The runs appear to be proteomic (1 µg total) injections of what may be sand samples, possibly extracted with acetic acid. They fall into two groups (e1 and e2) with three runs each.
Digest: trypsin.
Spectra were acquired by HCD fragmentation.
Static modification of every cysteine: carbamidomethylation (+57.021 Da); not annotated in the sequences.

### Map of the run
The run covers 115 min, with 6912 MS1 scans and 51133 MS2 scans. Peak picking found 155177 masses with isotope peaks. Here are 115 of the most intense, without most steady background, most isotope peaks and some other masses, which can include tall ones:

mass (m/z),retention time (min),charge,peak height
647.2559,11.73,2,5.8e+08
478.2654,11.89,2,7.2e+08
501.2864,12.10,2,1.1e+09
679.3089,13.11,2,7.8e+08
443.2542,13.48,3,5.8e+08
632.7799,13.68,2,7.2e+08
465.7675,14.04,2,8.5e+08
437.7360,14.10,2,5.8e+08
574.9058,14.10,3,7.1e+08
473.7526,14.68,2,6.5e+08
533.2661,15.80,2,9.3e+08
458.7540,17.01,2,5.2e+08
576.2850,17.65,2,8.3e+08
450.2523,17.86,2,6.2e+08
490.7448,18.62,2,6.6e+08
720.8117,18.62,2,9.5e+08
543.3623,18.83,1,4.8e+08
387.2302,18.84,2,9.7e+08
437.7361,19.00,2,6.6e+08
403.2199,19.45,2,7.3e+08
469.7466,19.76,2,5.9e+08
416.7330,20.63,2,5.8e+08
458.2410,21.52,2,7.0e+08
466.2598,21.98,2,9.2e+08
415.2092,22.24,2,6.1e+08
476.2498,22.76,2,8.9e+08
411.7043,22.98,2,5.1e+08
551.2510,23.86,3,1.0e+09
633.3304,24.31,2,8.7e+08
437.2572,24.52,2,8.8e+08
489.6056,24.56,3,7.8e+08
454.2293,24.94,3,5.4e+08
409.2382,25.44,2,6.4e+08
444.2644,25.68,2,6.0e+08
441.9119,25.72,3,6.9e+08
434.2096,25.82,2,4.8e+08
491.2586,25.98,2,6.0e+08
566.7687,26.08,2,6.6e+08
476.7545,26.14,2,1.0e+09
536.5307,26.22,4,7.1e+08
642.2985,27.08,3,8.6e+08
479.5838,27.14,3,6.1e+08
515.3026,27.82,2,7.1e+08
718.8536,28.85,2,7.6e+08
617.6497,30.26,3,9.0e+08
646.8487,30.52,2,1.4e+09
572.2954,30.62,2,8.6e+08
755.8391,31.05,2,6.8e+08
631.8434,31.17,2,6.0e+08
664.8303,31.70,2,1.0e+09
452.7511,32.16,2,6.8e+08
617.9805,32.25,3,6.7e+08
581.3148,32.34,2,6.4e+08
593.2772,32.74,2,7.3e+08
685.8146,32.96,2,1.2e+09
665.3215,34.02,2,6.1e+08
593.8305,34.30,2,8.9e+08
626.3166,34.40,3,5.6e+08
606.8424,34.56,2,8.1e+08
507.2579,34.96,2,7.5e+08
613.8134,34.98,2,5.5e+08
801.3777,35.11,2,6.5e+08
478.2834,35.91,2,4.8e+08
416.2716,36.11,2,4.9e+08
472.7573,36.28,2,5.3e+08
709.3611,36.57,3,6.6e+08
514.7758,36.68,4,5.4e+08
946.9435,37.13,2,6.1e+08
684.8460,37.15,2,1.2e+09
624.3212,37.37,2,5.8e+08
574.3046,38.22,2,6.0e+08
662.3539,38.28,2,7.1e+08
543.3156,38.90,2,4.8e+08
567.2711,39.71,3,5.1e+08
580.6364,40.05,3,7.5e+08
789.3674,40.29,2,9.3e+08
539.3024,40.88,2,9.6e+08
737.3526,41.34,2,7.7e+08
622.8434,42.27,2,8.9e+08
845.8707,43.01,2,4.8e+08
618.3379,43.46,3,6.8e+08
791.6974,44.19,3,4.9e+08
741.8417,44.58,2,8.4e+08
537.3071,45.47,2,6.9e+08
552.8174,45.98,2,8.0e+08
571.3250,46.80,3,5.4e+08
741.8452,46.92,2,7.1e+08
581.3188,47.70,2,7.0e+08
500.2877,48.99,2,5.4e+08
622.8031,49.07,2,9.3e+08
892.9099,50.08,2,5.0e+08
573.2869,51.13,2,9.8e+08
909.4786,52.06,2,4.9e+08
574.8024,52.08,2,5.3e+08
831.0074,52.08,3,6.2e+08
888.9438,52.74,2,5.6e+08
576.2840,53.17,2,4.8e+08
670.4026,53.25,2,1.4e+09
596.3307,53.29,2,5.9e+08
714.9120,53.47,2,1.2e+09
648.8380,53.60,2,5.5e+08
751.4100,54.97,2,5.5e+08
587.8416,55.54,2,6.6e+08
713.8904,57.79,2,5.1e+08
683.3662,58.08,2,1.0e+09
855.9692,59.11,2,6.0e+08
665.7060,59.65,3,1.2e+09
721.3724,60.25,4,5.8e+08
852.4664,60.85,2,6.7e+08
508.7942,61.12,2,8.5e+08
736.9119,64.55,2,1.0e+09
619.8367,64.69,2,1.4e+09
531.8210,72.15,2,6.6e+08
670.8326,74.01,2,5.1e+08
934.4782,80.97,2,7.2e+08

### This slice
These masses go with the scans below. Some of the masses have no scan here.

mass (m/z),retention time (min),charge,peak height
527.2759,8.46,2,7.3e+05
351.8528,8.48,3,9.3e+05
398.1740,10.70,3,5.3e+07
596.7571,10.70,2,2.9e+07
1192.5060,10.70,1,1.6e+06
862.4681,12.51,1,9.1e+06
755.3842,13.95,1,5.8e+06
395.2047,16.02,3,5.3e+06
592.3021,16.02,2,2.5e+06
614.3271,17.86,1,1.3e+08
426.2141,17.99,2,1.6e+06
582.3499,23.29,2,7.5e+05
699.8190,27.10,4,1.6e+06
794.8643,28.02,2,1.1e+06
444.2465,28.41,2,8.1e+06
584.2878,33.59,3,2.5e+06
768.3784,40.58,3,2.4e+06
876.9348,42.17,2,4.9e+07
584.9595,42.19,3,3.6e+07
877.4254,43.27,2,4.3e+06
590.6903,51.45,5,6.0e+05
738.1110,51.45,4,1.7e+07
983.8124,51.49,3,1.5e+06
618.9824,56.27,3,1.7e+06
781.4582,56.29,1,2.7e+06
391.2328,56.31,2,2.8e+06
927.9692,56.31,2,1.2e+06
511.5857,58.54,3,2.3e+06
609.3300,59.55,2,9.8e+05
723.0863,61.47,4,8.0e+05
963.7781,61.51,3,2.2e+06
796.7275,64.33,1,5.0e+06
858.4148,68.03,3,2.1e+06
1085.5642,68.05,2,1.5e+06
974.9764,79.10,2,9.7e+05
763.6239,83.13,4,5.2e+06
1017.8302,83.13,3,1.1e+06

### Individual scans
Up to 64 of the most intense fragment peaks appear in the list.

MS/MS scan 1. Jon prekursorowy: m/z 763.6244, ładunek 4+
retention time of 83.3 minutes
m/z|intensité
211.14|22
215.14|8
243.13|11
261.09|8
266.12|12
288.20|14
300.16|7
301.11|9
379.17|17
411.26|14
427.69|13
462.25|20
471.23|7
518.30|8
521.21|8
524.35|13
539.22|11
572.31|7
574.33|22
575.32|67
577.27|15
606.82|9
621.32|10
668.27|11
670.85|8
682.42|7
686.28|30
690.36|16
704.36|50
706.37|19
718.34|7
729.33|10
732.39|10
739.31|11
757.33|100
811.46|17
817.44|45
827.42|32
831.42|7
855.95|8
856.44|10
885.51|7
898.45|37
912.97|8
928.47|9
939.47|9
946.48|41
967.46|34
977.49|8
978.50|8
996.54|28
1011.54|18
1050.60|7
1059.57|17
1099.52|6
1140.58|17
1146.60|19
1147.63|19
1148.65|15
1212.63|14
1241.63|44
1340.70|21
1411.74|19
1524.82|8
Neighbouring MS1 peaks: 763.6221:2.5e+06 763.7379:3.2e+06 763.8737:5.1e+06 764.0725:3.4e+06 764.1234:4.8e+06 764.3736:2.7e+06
Match: HQEGSFAPLMENGELAVTEIAHIDTWR 99%
Annotated peaks: b7 = 757.33, y10 = 1241.63, y7 = 898.45, b9 = 967.46, y6 = 827.42, y11 = 1340.70, y3 = 462.25, y12 2+ = 706.37, y12 = 1411.74, y8 = 1011.54, y9 = 1140.58, b7 2+ = 379.17, y5 = 690.36, y4 = 577.27, b8 2+ = 427.69, b2 = 266.12, int. EL = 243.13, b7-H2O = 739.31, b5 = 539.22, b6-H2O = 668.27, y15 2+ M+1 = 856.44, a7 = 729.33, y10 2+ = 621.32, a9 = 939.47, int. ENG = 301.11, y13 = 1524.82, y11 2+ = 670.85, y16 2+ = 912.97, int. EL-CO = 215.14, y17 2+ = 977.49, b5-H2O = 521.21, int. ME = 261.09, y15 2+ = 855.95, int. PLME = 471.23, y7 3+ = 300.16
Probably co-isolated: IPTVISAEGQFSLELEGTELR, charge 3, m/z 763.74; its peaks: b2 = 211.14, y2 = 288.20, b4 = 411.26, y4 = 518.30, b5 = 524.35, y5 = 575.32, y6 = 704.36, b8 = 811.46, y7 = 817.44, y8 = 946.48, b10 = 996.54, y9 = 1059.57, y10 = 1146.60

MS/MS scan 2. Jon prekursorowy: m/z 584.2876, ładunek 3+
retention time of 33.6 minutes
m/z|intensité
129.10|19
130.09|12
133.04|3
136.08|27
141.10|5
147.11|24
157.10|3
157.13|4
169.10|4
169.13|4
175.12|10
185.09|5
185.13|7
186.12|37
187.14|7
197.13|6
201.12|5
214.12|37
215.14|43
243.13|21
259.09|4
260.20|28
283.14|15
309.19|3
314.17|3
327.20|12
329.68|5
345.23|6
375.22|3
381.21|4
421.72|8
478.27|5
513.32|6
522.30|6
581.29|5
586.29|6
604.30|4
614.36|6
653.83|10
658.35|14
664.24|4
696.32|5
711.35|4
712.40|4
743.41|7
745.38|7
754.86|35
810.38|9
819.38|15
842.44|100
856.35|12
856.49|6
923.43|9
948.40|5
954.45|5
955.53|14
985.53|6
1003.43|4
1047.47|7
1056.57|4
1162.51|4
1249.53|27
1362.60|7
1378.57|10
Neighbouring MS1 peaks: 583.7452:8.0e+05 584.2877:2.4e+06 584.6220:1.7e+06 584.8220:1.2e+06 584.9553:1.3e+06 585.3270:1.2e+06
Match: LESDVQRPSGCFDLK 99%
Annotated peaks: a2 = 215.14, y13 2+ = 754.86, y2 = 260.20, y1 = 147.11, b2 = 243.13, y1-H2O = 129.10, y14 2+ = 819.38, y1-NH3 = 130.09, y11 2+ = 653.83, y8 = 923.43, y14-H2O 2+ = 810.38, y10 2+ = 604.30, y12 2+ = 711.35, y3 = 375.22, Imm-C(cam) = 133.04
Probably co-isolated: YFCDAESFK, charge 2, m/z 583.75; its peaks: y3 = 381.21, y5 = 581.29, y6 = 696.32, y7 = 856.35

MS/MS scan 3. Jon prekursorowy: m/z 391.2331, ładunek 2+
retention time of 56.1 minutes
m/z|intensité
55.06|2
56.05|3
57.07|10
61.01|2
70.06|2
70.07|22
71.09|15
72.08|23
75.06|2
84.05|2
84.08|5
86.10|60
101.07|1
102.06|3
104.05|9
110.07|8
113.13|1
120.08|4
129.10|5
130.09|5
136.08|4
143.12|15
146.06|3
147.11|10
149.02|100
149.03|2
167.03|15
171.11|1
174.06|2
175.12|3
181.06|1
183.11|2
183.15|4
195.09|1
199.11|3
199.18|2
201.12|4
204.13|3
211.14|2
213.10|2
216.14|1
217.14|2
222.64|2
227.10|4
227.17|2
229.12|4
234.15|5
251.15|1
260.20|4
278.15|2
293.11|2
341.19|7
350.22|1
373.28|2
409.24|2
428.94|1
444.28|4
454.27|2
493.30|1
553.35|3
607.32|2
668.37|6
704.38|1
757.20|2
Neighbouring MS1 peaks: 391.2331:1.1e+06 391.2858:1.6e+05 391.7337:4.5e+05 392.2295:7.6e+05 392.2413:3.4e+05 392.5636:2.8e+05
Match: LDVLHGK 85%; anything else 15%
Annotated peaks: Imm-L/I = 86.10, Imm-V = 72.08, y1 = 147.11, Imm-H = 110.07, y3 = 341.19, y6 = 668.37, y1-NH3 = 130.09, y1-H2O = 129.10, Imm-K-NH3 = 84.08, a2 = 201.12, b2 = 229.12, y5 = 553.35, y2 = 204.13, int. VLH = 350.22

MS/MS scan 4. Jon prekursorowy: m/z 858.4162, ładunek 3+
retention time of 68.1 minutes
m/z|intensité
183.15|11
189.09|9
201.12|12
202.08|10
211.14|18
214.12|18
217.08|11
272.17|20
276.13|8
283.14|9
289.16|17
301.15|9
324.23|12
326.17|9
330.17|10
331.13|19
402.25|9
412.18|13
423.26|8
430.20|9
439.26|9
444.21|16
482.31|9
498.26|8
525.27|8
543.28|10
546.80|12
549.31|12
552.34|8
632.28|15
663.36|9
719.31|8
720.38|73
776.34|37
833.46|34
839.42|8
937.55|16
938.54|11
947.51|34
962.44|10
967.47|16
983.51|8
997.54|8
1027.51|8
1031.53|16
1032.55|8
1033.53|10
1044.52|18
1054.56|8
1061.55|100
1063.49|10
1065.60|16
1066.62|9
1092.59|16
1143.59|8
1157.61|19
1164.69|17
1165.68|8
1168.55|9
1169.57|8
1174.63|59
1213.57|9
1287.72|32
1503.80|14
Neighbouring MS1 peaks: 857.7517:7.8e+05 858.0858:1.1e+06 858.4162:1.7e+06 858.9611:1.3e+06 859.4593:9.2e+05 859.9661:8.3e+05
Match: no peptide assigned
Part of the spectrum fits: VNSELLNNLGNFINR, charge 2, m/z 858.96; its peaks: b2 = 214.12, y2 = 289.16, b3 = 301.15, y3 = 402.25, b4 = 430.20, b5 = 543.28, y4 = 549.31, y5 = 663.36, y6 = 720.38, y7 = 833.46, y8 = 947.51, y9 = 1061.55, y10 = 1174.63, y11 = 1287.72, y13 = 1503.80

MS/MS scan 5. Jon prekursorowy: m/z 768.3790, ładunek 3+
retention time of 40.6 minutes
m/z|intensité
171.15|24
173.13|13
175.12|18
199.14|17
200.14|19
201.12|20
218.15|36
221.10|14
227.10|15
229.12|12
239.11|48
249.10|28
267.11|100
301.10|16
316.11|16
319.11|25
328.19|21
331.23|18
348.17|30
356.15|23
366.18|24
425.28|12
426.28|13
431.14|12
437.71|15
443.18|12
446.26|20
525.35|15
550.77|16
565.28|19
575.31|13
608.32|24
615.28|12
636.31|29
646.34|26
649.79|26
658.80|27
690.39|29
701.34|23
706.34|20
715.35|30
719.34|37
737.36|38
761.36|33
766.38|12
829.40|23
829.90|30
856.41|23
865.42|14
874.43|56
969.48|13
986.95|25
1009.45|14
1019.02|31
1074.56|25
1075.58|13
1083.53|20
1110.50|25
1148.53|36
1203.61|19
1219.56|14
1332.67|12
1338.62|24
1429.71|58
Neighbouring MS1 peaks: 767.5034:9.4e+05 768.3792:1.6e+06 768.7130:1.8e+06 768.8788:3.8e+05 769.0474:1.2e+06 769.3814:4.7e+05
Match: HEVAQATHPEESIIDAEDLAK 99%
Annotated peaks: b2 = 267.11, y13 = 1429.71, b8 = 874.43, a2 = 239.11, b7 = 737.36, b7-H2O = 719.34, y2 = 218.15, y7 = 761.36, y19 2+ = 1019.02, b13 2+ = 715.35, b3-H2O = 348.17, b6 = 636.31, b2-H2O = 249.10, b12 2+ = 658.80, y6 = 646.34, b12-H2O 2+ = 649.79, b18 2+ = 986.95, y10 = 1074.56, a6 = 608.32, b3 = 366.18, int. PEE = 356.15, b8-H2O = 856.41, b15 2+ = 829.40, y20 2+ = 1083.53, y2-NH3 = 201.12, y4 = 446.26, b13-H2O 2+ = 706.34, b5 = 565.28, y2-H2O = 200.14, y11 = 1203.61, y3 = 331.23, int. DAE = 316.11, b10 2+ = 550.77, int. PE = 227.10, b8 2+ = 437.71, y18 2+ = 969.48, y5 = 575.31, int. DAED = 431.14, int. PEES = 443.18, b11 2+ = 615.28, int. EV = 229.12, y12 = 1332.67

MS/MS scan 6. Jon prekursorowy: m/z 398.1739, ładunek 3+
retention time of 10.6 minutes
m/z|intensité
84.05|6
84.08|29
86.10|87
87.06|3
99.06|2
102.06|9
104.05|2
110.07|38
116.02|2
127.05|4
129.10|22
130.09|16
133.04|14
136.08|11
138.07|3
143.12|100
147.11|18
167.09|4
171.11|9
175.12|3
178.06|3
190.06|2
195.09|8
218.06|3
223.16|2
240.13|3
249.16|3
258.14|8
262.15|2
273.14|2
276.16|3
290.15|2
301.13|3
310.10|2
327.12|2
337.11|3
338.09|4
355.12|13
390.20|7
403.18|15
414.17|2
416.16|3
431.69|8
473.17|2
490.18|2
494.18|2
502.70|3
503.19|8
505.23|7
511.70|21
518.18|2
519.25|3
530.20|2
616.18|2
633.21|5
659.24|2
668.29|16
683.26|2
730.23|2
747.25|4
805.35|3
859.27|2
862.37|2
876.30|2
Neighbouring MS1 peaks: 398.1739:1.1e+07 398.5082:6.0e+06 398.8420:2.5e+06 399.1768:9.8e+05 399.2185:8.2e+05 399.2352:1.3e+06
Match: GLCGHYDNEK 99%
Annotated peaks: a2 = 143.12, Imm-L/I = 86.10, Imm-H = 110.07, Imm-K-NH3 = 84.08, y1-H2O = 129.10, y8 2+ = 511.70, y1 = 147.11, y1-NH3 = 130.09, y5 = 668.29, y6 2+ = 403.18, Imm-C(cam) = 133.04, int. CGH = 355.12, Imm-Y = 136.08, b2 = 171.11, Imm-E = 102.06, y8-NH3 2+ = 503.19, int. GH = 195.09, y2-H2O = 258.14, y7 2+ = 431.69, y4 = 505.23, y3 = 390.20, Imm-E-H2O = 84.05, int. GH-CO = 167.09, y2 = 276.16, y6 = 805.35, int. CG = 218.06, y8-H2O 2+ = 502.70, int. HY = 301.13, int. HYD = 416.16, Imm-N = 87.06, int. HY-CO = 273.14, int. CGHY = 518.18, int. CG-CO = 190.06, y7 = 862.37, int. HYDN = 530.20

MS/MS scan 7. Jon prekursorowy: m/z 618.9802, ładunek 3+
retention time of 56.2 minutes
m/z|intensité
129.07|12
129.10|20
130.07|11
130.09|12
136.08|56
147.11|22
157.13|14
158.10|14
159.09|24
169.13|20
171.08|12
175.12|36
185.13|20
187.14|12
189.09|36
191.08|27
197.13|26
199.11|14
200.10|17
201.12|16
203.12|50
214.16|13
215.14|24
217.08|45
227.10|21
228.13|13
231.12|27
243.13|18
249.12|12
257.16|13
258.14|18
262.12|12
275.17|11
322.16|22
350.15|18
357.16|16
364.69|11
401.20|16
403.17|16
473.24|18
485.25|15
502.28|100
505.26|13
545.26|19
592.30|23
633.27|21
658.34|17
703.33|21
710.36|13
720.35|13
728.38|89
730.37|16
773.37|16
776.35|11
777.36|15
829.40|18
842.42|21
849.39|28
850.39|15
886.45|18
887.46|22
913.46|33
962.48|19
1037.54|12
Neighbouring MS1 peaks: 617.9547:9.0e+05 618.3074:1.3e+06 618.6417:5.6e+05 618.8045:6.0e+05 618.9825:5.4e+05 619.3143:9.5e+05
Match: MVLECPVLANPEPMVR 99%
Annotated peaks: y4 = 502.28, y6 = 728.38, y3 2+ = 203.12, y1 = 175.12, y8 = 913.46, b2 = 231.12, y7 = 842.42, b5 = 633.27, b7 = 829.40, b4 = 473.24, y4-NH3 2+ = 243.13, int. LEC = 403.17, int. CPV = 357.16, y4-NH3 = 485.25, y9-NH3 2+ = 505.26, y2-NH3 = 257.16, y6-H2O = 710.36, y6 2+ = 364.69

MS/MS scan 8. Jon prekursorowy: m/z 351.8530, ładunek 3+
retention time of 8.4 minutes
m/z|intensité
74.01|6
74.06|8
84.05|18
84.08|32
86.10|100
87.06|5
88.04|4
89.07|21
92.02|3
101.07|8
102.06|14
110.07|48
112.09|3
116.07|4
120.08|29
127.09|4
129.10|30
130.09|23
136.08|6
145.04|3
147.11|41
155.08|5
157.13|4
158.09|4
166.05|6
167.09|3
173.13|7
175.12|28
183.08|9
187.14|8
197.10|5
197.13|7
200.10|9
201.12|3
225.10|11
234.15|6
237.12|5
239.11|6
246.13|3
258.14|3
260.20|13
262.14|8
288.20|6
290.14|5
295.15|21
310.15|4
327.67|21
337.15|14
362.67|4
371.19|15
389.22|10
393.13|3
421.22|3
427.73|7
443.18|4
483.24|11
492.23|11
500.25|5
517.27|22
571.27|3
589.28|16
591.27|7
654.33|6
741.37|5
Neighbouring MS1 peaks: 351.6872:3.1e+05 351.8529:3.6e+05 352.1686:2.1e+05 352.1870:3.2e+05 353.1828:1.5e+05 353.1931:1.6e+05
Match: AQLSHQVDR 99%
Annotated peaks: Imm-L/I = 86.10, Imm-H = 110.07, y1 = 175.12, y4 = 517.27, y5 2+ = 327.67, Imm-Q-NH3 = 84.05, y6 2+ = 371.19, int. SH = 225.10, y8-NH3 2+ = 483.24, y3 = 389.22, b2-NH3 = 183.08, b2 = 200.10, Imm-Q = 101.07, int. LS-CO = 173.13, y7 2+ = 427.73, y5 = 654.33, y6 = 741.37, y4-NH3 = 500.25, y2 = 290.14, int. SH-CO = 197.10, y1-NH3 = 158.09, y6-NH3 2+ = 362.67, Imm-D = 88.04, int. LS = 201.12, Imm-R-NH3 = 112.09

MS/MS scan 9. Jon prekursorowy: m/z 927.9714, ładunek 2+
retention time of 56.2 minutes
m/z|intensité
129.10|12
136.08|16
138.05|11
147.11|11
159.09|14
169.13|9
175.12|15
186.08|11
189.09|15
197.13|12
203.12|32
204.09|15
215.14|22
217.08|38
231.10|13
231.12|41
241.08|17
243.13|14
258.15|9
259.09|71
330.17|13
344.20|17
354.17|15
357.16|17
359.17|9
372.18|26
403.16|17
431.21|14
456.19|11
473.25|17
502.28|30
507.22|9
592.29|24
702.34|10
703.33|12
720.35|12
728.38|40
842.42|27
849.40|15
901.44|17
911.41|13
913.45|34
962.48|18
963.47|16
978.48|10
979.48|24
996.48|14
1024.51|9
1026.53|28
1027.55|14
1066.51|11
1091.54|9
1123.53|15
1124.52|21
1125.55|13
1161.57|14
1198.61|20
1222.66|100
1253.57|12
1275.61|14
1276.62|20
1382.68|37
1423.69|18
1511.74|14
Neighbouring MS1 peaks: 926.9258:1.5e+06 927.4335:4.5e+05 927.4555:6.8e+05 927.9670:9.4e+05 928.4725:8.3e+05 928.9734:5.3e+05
Same neutral mass as scan 7, at another charge and at about the same time. Shared peaks include that scan's b2, b4, y1, y4, y6, y7 and y8.
Match: MVLECPVLANPEPMVR 99%
Annotated peaks: y11 = 1222.66, b2 = 231.12, y6 = 728.38, y12 = 1382.68, y8 = 913.45, a2 = 203.12, y4 = 502.28, y9 = 1026.53, y7 = 842.42, b4 = 473.25, int. CPV = 357.16, b3 = 344.20, int. LEC = 403.16, y1 = 175.12, y13 = 1511.74
Probably co-isolated: SEITFNAQLEQSTEQK, charge 2, m/z 926.95; its peaks: y1 = 147.11, b2 = 217.08, b3 = 330.17, b4 = 431.21, y5 = 592.29, y6 = 720.35, y7 = 849.40, y8 = 962.48, y10 = 1161.57, y11 = 1275.61

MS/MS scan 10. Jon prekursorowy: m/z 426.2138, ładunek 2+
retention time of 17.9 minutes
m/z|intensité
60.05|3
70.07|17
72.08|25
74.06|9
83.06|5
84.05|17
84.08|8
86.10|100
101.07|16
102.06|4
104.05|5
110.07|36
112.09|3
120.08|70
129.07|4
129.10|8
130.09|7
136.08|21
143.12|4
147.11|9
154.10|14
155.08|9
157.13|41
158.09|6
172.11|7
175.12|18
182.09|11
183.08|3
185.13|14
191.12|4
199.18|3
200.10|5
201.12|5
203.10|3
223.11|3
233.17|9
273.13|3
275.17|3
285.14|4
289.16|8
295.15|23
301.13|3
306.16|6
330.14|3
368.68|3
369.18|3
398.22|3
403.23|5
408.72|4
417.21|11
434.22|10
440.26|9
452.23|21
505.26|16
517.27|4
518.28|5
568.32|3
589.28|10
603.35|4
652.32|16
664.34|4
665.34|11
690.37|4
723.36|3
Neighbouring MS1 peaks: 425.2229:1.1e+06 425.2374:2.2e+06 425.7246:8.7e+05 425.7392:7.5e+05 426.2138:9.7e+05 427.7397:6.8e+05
Match: QAFAQMR 99%
Annotated peaks: Imm-F = 120.08, y1 = 175.12, Imm-Q-NH3 = 84.05, y4 = 505.26, y5 = 652.32, a1 = 101.07, b2-H2O = 182.09, precursor-H2O 2+ = 417.21, y3 = 434.22, a2 = 172.11, y1-NH3 = 158.09, y2 = 306.16, Imm-M = 104.05, b2 = 200.10, Imm-R-NH3 = 112.09, b2-NH3 = 183.08, b3-NH3 = 330.14, y6 = 723.36

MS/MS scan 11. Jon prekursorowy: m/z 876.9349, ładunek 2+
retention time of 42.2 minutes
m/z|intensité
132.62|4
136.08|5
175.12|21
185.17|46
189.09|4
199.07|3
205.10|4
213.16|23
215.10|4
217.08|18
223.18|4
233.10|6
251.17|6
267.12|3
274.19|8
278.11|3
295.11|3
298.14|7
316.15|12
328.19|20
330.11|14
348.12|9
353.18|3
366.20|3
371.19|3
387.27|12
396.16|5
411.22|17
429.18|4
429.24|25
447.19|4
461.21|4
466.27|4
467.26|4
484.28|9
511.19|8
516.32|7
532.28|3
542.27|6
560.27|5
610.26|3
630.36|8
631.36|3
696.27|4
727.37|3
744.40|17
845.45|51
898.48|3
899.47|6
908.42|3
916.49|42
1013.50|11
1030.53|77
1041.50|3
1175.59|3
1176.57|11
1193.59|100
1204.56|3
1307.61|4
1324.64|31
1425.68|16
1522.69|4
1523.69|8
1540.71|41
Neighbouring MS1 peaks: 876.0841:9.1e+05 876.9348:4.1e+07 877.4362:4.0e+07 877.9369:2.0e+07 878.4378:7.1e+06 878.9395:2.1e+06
Match: IVDTMYNATNNELVR 99%
Annotated peaks: y10 = 1193.59, y9 = 1030.53, y7 = 845.45, a2 = 185.17, y8 = 916.49, y13 = 1540.71, y11 = 1324.64, b4 = 429.24, b2 = 213.16, y1 = 175.12, b3 = 328.19, int. DT = 217.08, b4-H2O = 411.22, y6 = 744.40, y12 = 1425.68, int. DTM-H2O = 330.11, y3 = 387.27, int. VDT = 316.15, y10-NH3 = 1176.57, y9-NH3 = 1013.50, int. DTM = 348.12, y5 = 630.36, int. DTMY = 511.19, y13-NH3 = 1523.69, y2 = 274.19, int. VDT-H2O = 298.14, y4 = 516.32, b5-H2O = 542.27, int. TM = 233.10, b5 = 560.27, Imm-Y = 136.08, int. TMY = 396.16, y13-H2O = 1522.69, int. TM-CO = 205.10, y11-NH3 = 1307.61, int. DT-CO = 189.09, int. VDTM = 447.19, int. VD = 215.10, y10-H2O = 1175.59, y8-H2O = 898.48, int. MY = 295.11, int. YN = 278.11, y6-NH3 = 727.37, int. MY-CO = 267.12, a5 = 532.28, int. DT-H2O = 199.07, b8 = 908.42

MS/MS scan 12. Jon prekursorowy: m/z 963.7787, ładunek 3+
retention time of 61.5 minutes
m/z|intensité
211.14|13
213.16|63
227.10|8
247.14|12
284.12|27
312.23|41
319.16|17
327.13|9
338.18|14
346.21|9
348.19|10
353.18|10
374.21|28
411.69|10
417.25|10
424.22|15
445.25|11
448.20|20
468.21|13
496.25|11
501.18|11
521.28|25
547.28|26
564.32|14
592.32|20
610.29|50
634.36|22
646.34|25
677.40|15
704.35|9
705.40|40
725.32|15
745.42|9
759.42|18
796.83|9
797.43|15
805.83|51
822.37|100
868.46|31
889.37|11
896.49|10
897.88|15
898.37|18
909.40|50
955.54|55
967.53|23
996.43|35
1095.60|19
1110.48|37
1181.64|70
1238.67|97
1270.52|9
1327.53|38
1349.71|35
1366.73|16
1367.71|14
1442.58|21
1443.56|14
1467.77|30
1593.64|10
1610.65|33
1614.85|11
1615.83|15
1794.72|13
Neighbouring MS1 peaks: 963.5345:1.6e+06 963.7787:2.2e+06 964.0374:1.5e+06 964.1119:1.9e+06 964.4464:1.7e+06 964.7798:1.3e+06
Match: APIYFIYVQPSPADGCNSSPDNSAYR 99%
Annotated peaks: y7 = 822.37, y15 2+ = 805.83, y5 = 610.29, y8 = 909.40, b6 = 705.40, y12 = 1327.53, y10 = 1110.48, y9 = 996.43, y15 = 1610.65, b7 = 868.46, int. PIY = 374.21, int. PAD = 284.12, int. PIYF = 521.28, b8 = 967.53, int. PIYFI = 634.36, y13 = 1442.58, b5 = 592.32, b9 = 1095.60, y6 = 725.32, int. IYF = 424.22, int. PIYFIY = 797.43, y17 2+ = 897.88, a6 = 677.40, y2 = 338.18, a5 = 564.32, y17 = 1794.72, int. PI = 211.14, int. PSPAD = 468.21, y4 = 496.25, b4 = 445.25, y17-NH3 2+ = 889.37, int. PADGC = 501.18, y15-NH3 = 1593.64, y7 2+ = 411.69, int. PSPA = 353.18, a4 = 417.25, y11 = 1270.52, y15-H2O 2+ = 796.83, int. PDN = 327.13
Probably co-isolated: LVVFTQGPEPVIVVEGDK, charge 2, m/z 963.53; its peaks: b2 = 213.16, b3 = 312.23, y3 = 319.16, y4 = 448.20, y5 = 547.28, y6 = 646.34, b7 = 745.42, y7 = 759.42, y9 = 955.54, y11 = 1181.64, y12 = 1238.67, y13 = 1366.73, y14 = 1467.77, y15 = 1614.85

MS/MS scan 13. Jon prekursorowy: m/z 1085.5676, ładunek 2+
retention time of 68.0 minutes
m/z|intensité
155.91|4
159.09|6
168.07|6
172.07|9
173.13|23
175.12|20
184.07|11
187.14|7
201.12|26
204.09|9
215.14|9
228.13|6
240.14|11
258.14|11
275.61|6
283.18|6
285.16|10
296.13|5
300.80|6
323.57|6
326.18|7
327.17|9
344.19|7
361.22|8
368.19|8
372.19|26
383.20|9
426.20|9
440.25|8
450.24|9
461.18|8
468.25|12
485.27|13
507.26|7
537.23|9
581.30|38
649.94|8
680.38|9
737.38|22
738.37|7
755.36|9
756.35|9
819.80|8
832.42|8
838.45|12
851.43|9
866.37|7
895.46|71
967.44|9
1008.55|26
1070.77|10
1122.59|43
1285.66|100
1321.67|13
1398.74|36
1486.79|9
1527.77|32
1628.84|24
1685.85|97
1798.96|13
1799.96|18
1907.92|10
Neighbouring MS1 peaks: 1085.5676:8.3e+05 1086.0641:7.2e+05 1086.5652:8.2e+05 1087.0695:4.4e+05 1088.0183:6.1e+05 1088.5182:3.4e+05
Match: TVGNIGTEIYNLGTGVGYSVR 99%
Annotated peaks: y12 = 1285.66, y16 = 1685.85, y9 = 895.46, y11 = 1122.59, y5 = 581.30, y13 = 1398.74, y14 = 1527.77, b4 = 372.19, y10 = 1008.55, b2 = 201.12, y15 = 1628.84, a2 = 173.13, y7 = 737.38, y1 = 175.12, y17 M+1 = 1799.96, b5 = 485.27, y17 = 1798.96, y8 = 838.45, b5-NH3 = 468.25, b3-H2O = 240.14, b3 = 258.14, int. GNI = 285.16, y6 = 680.38, int. GN = 172.07, b8-NH3 = 755.36, y3 = 361.22, y3-NH3 = 344.19, y4-NH3 = 507.26, int. NI = 228.13

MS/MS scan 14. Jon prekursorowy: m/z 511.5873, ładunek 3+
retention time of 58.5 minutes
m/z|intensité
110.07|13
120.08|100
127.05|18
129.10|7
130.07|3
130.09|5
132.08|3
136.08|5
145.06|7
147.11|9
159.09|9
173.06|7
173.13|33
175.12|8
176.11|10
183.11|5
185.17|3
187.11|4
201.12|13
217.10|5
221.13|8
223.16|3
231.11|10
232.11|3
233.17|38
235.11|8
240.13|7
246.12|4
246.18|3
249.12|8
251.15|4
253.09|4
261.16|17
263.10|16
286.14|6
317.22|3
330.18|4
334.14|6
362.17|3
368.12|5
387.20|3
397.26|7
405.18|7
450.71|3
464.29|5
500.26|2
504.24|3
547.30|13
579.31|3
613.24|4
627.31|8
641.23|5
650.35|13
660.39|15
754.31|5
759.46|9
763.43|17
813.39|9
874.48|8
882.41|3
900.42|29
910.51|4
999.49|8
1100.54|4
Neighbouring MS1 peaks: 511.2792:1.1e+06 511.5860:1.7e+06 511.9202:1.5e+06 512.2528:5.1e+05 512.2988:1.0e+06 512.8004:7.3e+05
Match: GDLFTVSWDDHLK 99%
Annotated peaks: Imm-F = 120.08, y7 = 900.42, Imm-H = 110.07, y1 = 147.11, Imm-W = 159.09, y6 = 813.39, y5 = 627.31, y8 = 999.49, y1-H2O = 129.10, b2 = 173.06, y3 = 397.26, a2 = 145.06, b3 = 286.14, y1-NH3 = 130.09, int. DDH = 368.12, y9 = 1100.54, y7 2+ = 450.71, y7-H2O = 882.41
Probably co-isolated: LFIADFAVK, charge 2, m/z 512.30; its peaks: y2 = 246.18, b2 = 261.16, y3 = 317.22, y4 = 464.29, y5 = 579.31, y6 = 650.35, y7 = 763.43, y8 = 910.51

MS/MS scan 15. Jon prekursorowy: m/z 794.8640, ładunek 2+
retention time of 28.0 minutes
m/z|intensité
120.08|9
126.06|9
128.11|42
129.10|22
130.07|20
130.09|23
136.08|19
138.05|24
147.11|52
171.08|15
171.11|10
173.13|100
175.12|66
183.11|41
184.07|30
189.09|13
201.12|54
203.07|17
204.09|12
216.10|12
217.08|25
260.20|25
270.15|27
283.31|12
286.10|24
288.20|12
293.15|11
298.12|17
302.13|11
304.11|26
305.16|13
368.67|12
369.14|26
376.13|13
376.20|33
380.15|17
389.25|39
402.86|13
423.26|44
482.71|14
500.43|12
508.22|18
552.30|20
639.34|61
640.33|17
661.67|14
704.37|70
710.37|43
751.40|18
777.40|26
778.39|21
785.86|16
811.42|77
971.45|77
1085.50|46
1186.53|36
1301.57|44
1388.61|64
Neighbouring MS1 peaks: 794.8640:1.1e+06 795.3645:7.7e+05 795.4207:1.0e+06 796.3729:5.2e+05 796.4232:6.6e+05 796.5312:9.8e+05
Match: VTSDTNCTASEYLK 99%
Annotated peaks: a2 = 173.13, y7 = 811.42, y8 = 971.45, y12 = 1388.61, y5 = 639.34, b2 = 201.12, y1 = 147.11, y9 = 1085.50, y3 = 423.26, y11 = 1301.57, y6 = 710.37, b2-H2O = 183.11, y10 = 1186.53, b3-H2O = 270.15, int. TSD = 304.11, y2 = 260.20, int. DT = 217.08, int. TSD-H2O = 286.10, y1-NH3 = 130.09, y1-H2O = 129.10, y4 = 552.30, Imm-Y = 136.08, int. SEY = 380.15, int. SD = 203.07, precursor-H2O 2+ = 785.86, int. TS-H2O = 171.08, int. TNC = 376.13, int. TS = 189.09, int. TN = 216.10

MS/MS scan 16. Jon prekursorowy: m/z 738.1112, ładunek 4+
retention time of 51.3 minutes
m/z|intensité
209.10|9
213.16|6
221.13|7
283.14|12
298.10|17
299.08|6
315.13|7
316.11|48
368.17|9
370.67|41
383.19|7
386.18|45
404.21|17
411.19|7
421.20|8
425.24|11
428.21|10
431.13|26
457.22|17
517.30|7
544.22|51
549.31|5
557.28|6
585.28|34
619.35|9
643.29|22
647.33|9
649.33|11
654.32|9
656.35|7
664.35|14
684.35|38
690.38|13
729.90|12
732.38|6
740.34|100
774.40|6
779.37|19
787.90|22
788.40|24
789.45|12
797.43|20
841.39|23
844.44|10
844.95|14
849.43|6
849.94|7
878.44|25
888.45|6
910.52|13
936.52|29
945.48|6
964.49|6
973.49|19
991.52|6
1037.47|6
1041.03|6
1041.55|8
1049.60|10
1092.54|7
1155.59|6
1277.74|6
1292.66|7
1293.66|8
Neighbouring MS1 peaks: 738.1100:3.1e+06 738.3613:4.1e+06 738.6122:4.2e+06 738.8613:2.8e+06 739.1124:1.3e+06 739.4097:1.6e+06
Match: TFHAQVIIMNHPGQISNGYTPVLDCH 99%
Annotated peaks: y6 = 740.34, y4 = 544.22, y2 = 316.11, b3 = 386.18, y6 2+ = 370.67, b6 = 684.35, b5 = 585.28, y3 = 431.13, b14 2+ M+1 = 788.40, y7 = 841.39, y5 = 643.29, b14 2+ = 787.90, b7 = 797.43, b18 2+ = 973.49, b4 = 457.22, y2-H2O = 298.10, b15 2+ M+1 = 844.95, b8 = 910.52, int. PGQ = 283.14, b18 3+ = 649.33, int. PVLD = 425.24, b15 2+ = 844.44, int. HA = 209.10, b3-H2O = 368.17, b9 = 1041.55, b11 M+1 = 1293.66, y7 2+ = 421.20, b11 = 1292.66, a2 = 221.13, a6 = 656.35, a5 = 557.28, int. VI = 213.16, b18-H2O 2+ = 964.49

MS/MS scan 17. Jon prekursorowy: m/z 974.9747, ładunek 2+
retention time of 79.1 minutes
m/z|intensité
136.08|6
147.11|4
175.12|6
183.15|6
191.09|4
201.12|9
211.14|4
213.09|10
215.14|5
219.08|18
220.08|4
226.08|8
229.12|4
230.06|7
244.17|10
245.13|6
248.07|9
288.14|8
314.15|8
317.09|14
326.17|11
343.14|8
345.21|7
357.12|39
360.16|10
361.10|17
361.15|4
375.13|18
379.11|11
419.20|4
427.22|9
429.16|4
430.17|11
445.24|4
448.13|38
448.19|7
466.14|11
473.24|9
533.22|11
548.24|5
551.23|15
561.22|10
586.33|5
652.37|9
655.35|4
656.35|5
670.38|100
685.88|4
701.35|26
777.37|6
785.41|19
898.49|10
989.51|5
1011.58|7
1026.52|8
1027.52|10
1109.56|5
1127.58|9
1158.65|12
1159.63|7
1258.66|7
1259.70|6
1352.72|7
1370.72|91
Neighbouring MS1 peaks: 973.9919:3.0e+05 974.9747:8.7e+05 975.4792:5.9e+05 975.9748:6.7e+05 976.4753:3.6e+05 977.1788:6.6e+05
Match: MSCSIPDFLLDPLDTPK 99%
Annotated peaks: y6 = 670.38, y12 = 1370.72, b4-H2O = 448.13, int. PDFLLD = 701.35, y7 = 785.41, b2 = 219.08, b3-H2O = 361.10, y10 = 1158.65, b4 = 466.14, b3 = 379.11, int. IPD = 326.17, y8 = 898.49, int. PDF = 360.16, b5-H2O = 561.22, int. PD = 213.09, y2 = 244.17, int. SI = 201.12, int. IPDF = 473.24, int. PLDT = 427.22, y6-H2O = 652.37, int. SC = 248.07, int. CSI-H2O = 343.14, int. SCSI = 448.19, y3 = 345.21, y9 = 1011.58, y12-H2O = 1352.72, int. SC-H2O = 230.06, int. IP-CO = 183.15, int. PDFLL = 586.33, int. SC-CO = 220.08, int. LD = 229.12, a2 = 191.09, int. IP = 211.14, y1 = 147.11, int. CSI = 361.15

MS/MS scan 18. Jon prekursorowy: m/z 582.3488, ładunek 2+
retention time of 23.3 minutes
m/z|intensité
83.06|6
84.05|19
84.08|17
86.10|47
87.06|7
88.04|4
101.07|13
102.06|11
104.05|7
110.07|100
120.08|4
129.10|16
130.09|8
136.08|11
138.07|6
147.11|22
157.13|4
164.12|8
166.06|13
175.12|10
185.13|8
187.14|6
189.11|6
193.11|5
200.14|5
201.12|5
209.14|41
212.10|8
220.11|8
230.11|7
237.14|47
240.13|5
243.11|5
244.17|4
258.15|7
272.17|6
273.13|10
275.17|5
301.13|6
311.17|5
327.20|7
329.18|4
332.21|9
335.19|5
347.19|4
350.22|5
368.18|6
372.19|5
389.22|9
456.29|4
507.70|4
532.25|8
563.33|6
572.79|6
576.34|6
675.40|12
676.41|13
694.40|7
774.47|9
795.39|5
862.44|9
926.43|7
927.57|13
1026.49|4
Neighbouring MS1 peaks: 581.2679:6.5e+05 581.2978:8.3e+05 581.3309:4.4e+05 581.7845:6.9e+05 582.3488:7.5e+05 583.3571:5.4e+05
Match: HVIVNLVNQK 99%
Annotated peaks: Imm-H = 110.07, b2 = 237.14, Imm-L/I = 86.10, a2 = 209.14, y1 = 147.11, Imm-Q-NH3 = 84.05, Imm-K-NH3 = 84.08, y1-H2O = 129.10, Imm-Q = 101.07, y8 = 927.57, b6 = 676.41, y3 = 389.22, b3-H2O = 332.21, y1-NH3 = 130.09, y2-NH3 = 258.15, Imm-N = 87.06, int. IVN = 327.20, b5 = 563.33, int. NQ = 243.11, b3 = 350.22, y3-NH3 = 372.19, y2 = 275.17

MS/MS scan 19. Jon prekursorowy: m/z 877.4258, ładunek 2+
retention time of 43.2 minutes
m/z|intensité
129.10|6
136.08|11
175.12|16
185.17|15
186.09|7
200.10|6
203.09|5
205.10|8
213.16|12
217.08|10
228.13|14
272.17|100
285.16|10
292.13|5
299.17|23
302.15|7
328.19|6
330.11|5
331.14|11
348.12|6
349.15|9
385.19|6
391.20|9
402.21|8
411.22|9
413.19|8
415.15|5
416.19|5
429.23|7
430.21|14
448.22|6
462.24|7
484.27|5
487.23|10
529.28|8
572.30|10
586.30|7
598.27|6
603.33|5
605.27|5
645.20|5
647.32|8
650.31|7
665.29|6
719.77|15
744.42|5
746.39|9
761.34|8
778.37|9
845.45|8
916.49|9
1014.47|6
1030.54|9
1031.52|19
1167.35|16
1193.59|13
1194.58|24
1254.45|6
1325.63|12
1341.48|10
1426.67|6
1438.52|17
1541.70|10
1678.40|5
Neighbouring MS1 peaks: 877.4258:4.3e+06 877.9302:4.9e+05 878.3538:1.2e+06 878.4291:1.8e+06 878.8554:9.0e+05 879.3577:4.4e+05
Against scan 11, the neutral mass is about 0.98 Da heavier. The peaks in common include that scan's b2, b3, b4, y1, y7 and y8. Shifted by that mass: scan 11's y9 to 1031.52, y10 to 1194.58, y11 to 1325.63, y12 to 1426.67, y13 to 1541.70.
Match: IVDTMYN[Deamidated]ATNNELVR 98%
Annotated peaks: y10 = 1194.58, y9 = 1031.52, y1 = 175.12, a2 = 185.17, y11 = 1325.63, b2 = 213.16, Imm-Y = 136.08, y13 = 1541.70, y8 = 916.49, b4-H2O = 411.22, y7 = 845.45, b4 = 429.23, int. DTM = 348.12, b3 = 328.19, y12 = 1426.67, int. DTM-H2O = 330.11

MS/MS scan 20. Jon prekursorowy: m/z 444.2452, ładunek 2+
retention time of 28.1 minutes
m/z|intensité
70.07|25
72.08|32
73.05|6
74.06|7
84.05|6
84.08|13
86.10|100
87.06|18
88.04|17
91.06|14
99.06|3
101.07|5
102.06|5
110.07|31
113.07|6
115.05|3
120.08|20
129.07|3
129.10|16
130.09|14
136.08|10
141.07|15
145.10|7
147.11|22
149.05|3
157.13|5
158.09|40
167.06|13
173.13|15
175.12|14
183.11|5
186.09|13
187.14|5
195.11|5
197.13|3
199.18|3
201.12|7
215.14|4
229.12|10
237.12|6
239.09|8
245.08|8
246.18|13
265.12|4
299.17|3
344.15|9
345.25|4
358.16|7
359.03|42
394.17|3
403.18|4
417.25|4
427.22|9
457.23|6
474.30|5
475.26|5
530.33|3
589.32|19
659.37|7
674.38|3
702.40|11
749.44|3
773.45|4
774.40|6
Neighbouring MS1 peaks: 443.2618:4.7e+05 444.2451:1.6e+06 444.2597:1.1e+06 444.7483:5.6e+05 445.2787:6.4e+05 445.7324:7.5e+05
Match: NALDEVVK 99%
Annotated peaks: Imm-L/I = 86.10, a2 = 158.09, Imm-V = 72.08, y1 = 147.11, y5 = 589.32, a1 = 87.06, Imm-D = 88.04, y1-H2O = 129.10, y1-NH3 = 130.09, Imm-K-NH3 = 84.08, b2 = 186.09, y2 = 246.18, y6 = 702.40, int. LD = 229.12, int. DEV = 344.15, int. DE = 245.08, int. LDE = 358.16, int. LD-CO = 201.12, Imm-E-H2O = 84.05, int. LDEV = 457.23, Imm-E = 102.06, y4 = 474.30, y3 = 345.25, y7 = 773.45, b3 = 299.17

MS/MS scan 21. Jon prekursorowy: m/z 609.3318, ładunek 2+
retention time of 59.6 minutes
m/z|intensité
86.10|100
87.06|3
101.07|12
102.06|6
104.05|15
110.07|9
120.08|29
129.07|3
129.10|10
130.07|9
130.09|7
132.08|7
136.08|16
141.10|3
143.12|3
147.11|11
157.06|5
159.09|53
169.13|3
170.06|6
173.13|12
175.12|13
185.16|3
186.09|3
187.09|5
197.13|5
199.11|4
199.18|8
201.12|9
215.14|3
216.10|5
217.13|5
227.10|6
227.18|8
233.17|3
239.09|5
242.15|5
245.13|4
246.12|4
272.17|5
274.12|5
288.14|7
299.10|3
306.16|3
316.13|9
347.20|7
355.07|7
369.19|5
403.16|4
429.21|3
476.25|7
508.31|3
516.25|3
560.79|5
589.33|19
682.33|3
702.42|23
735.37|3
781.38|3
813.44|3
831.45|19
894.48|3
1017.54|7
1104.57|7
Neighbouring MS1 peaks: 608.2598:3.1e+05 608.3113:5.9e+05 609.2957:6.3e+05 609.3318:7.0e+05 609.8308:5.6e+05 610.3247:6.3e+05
Match: LSWEILETAR 99%
Annotated peaks: Imm-L/I = 86.10, Imm-W = 159.09, y6 = 702.42, y7 = 831.45, y5 = 589.33, y1 = 175.12, a2 = 173.13, int. WE = 316.13, b2 = 201.12, int. IL-CO = 199.18, int. IL = 227.18, y4 = 476.25, int. WE-CO = 288.14, y3 = 347.20, y8 = 1017.54, y9 = 1104.57, Imm-E = 102.06, int. SW = 274.12, b3-H2O = 369.19, int. SWE = 403.16, int. SW-CO = 246.12, y7-H2O = 813.44, b4 = 516.25, int. WEI = 429.21

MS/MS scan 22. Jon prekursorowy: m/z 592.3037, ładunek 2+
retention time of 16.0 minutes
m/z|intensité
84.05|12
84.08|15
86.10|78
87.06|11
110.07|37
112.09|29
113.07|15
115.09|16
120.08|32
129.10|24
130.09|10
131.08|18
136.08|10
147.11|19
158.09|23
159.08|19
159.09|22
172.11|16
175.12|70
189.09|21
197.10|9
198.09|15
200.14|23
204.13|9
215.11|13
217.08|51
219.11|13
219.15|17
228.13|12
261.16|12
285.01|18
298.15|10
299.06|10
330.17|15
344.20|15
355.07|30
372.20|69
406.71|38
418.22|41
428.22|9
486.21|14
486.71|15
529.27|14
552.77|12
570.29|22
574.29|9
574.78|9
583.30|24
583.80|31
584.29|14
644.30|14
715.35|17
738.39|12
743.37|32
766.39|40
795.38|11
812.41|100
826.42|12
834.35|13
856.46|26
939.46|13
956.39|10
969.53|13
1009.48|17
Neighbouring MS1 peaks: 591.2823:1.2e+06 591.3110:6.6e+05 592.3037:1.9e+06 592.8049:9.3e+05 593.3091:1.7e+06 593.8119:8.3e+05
Match: GTGRPPAEWGR 99%
Annotated peaks: y7 = 812.41, y1 = 175.12, b4 = 372.20, y3 = 418.22, b8 = 766.39, y7 2+ = 406.71, precursor-H2O 2+ M+1 = 583.80, Imm-R-NH3 = 112.09, precursor-H2O 2+ = 583.30, y1-NH3 = 158.09, Imm-W = 159.09, b2 = 159.08, a2 = 131.08, y6 = 715.35, b10 = 1009.48, a4 = 344.20, b3-H2O = 198.09, y2-NH3 = 215.11, Imm-E-H2O = 84.05, a8 = 738.39, y7-NH3 = 795.38

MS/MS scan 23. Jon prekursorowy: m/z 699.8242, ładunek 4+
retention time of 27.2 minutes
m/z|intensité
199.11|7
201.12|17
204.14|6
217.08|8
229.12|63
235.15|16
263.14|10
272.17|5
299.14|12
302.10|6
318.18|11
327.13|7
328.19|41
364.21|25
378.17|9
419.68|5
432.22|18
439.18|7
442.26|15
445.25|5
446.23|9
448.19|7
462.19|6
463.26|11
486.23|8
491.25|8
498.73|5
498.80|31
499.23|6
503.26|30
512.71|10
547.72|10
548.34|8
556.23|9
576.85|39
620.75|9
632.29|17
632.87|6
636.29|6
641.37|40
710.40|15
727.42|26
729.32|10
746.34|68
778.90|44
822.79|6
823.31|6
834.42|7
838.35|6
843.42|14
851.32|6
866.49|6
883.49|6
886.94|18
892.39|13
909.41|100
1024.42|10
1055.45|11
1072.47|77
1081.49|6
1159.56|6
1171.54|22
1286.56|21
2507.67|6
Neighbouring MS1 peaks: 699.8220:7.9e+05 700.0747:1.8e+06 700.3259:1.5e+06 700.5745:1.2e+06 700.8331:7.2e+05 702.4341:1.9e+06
Match: TPYHHSDGESECDEGVLGVPTTRPR 99%
Annotated peaks: y20-NH3 2+ = 1072.47, y14 2+ = 778.90, y12 2+ = 641.37, y11 2+ = 576.85, y9 2+ = 498.80, y6 = 727.42, y6 2+ = 364.21, y16 2+ = 886.94, y8 2+ = 442.26, y6-NH3 = 710.40, y15 2+ = 843.42, b9 = 1024.42, b9 2+ = 512.71, b11 2+ = 620.75, b10 2+ = 556.23, y10 2+ = 548.34, int. ES = 217.08, b8 2+ = 448.19, b2 = 199.11, b8-H2O 2+ = 439.18, y15-H2O 2+ = 834.42, b4 = 499.23, y8 = 883.49, b14 2+ = 822.79, b15 2+ = 851.32, b7 = 838.35, y8-NH3 = 866.49, b5 = 636.29, int. DGE = 302.10, y2 = 272.17, b7 2+ = 419.68
Probably co-isolated: IDVYYNEANNGK, charge 2, m/z 700.33; its peaks: y2 = 204.14, b2 = 229.12, y3 = 318.18, b3 = 328.19, y4 = 432.22, b4 = 491.25, y5 = 503.26, y7 = 746.34, y8 = 909.41, y10 = 1171.54, y11 = 1286.56

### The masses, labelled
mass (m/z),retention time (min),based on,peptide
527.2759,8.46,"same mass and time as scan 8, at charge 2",AQLSHQVDR
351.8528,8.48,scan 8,AQLSHQVDR
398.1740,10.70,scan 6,GLCGHYDNEK
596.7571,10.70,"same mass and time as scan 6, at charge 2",GLCGHYDNEK
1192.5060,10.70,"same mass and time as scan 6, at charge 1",GLCGHYDNEK
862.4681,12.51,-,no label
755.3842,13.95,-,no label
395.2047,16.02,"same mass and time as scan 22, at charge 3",GTGRPPAEWGR
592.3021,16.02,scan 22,GTGRPPAEWGR
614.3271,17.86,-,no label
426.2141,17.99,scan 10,QAFAQMR
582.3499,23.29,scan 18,HVIVNLVNQK
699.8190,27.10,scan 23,TPYHHSDGESECDEGVLGVPTTRPR
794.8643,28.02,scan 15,VTSDTNCTASEYLK
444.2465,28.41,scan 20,NALDEVVK
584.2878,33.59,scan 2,LESDVQRPSGCFDLK
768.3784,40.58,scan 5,HEVAQATHPEESIIDAEDLAK
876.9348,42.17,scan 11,IVDTMYNATNNELVR
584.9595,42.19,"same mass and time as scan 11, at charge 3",IVDTMYNATNNELVR
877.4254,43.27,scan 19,IVDTMYN[Deamidated]ATNNELVR
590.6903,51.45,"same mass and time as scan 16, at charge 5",TFHAQVIIMNHPGQISNGYTPVLDCH
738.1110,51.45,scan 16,TFHAQVIIMNHPGQISNGYTPVLDCH
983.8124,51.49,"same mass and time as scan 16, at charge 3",TFHAQVIIMNHPGQISNGYTPVLDCH
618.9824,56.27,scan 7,MVLECPVLANPEPMVR
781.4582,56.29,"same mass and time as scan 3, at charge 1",LDVLHGK
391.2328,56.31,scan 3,LDVLHGK
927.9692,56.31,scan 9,MVLECPVLANPEPMVR
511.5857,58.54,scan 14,GDLFTVSWDDHLK
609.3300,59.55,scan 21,LSWEILETAR
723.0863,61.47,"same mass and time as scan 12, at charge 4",APIYFIYVQPSPADGCNSSPDNSAYR
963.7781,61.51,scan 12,APIYFIYVQPSPADGCNSSPDNSAYR
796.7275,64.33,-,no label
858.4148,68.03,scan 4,no label
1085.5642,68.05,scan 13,TVGNIGTEIYNLGTGVGYSVR
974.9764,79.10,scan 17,MSCSIPDFLLDPLDTPK
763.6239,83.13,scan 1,HQEGSFAPLMENGELAVTEIAHIDTWR
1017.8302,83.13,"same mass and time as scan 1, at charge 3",HQEGSFAPLMENGELAVTEIAHIDTWR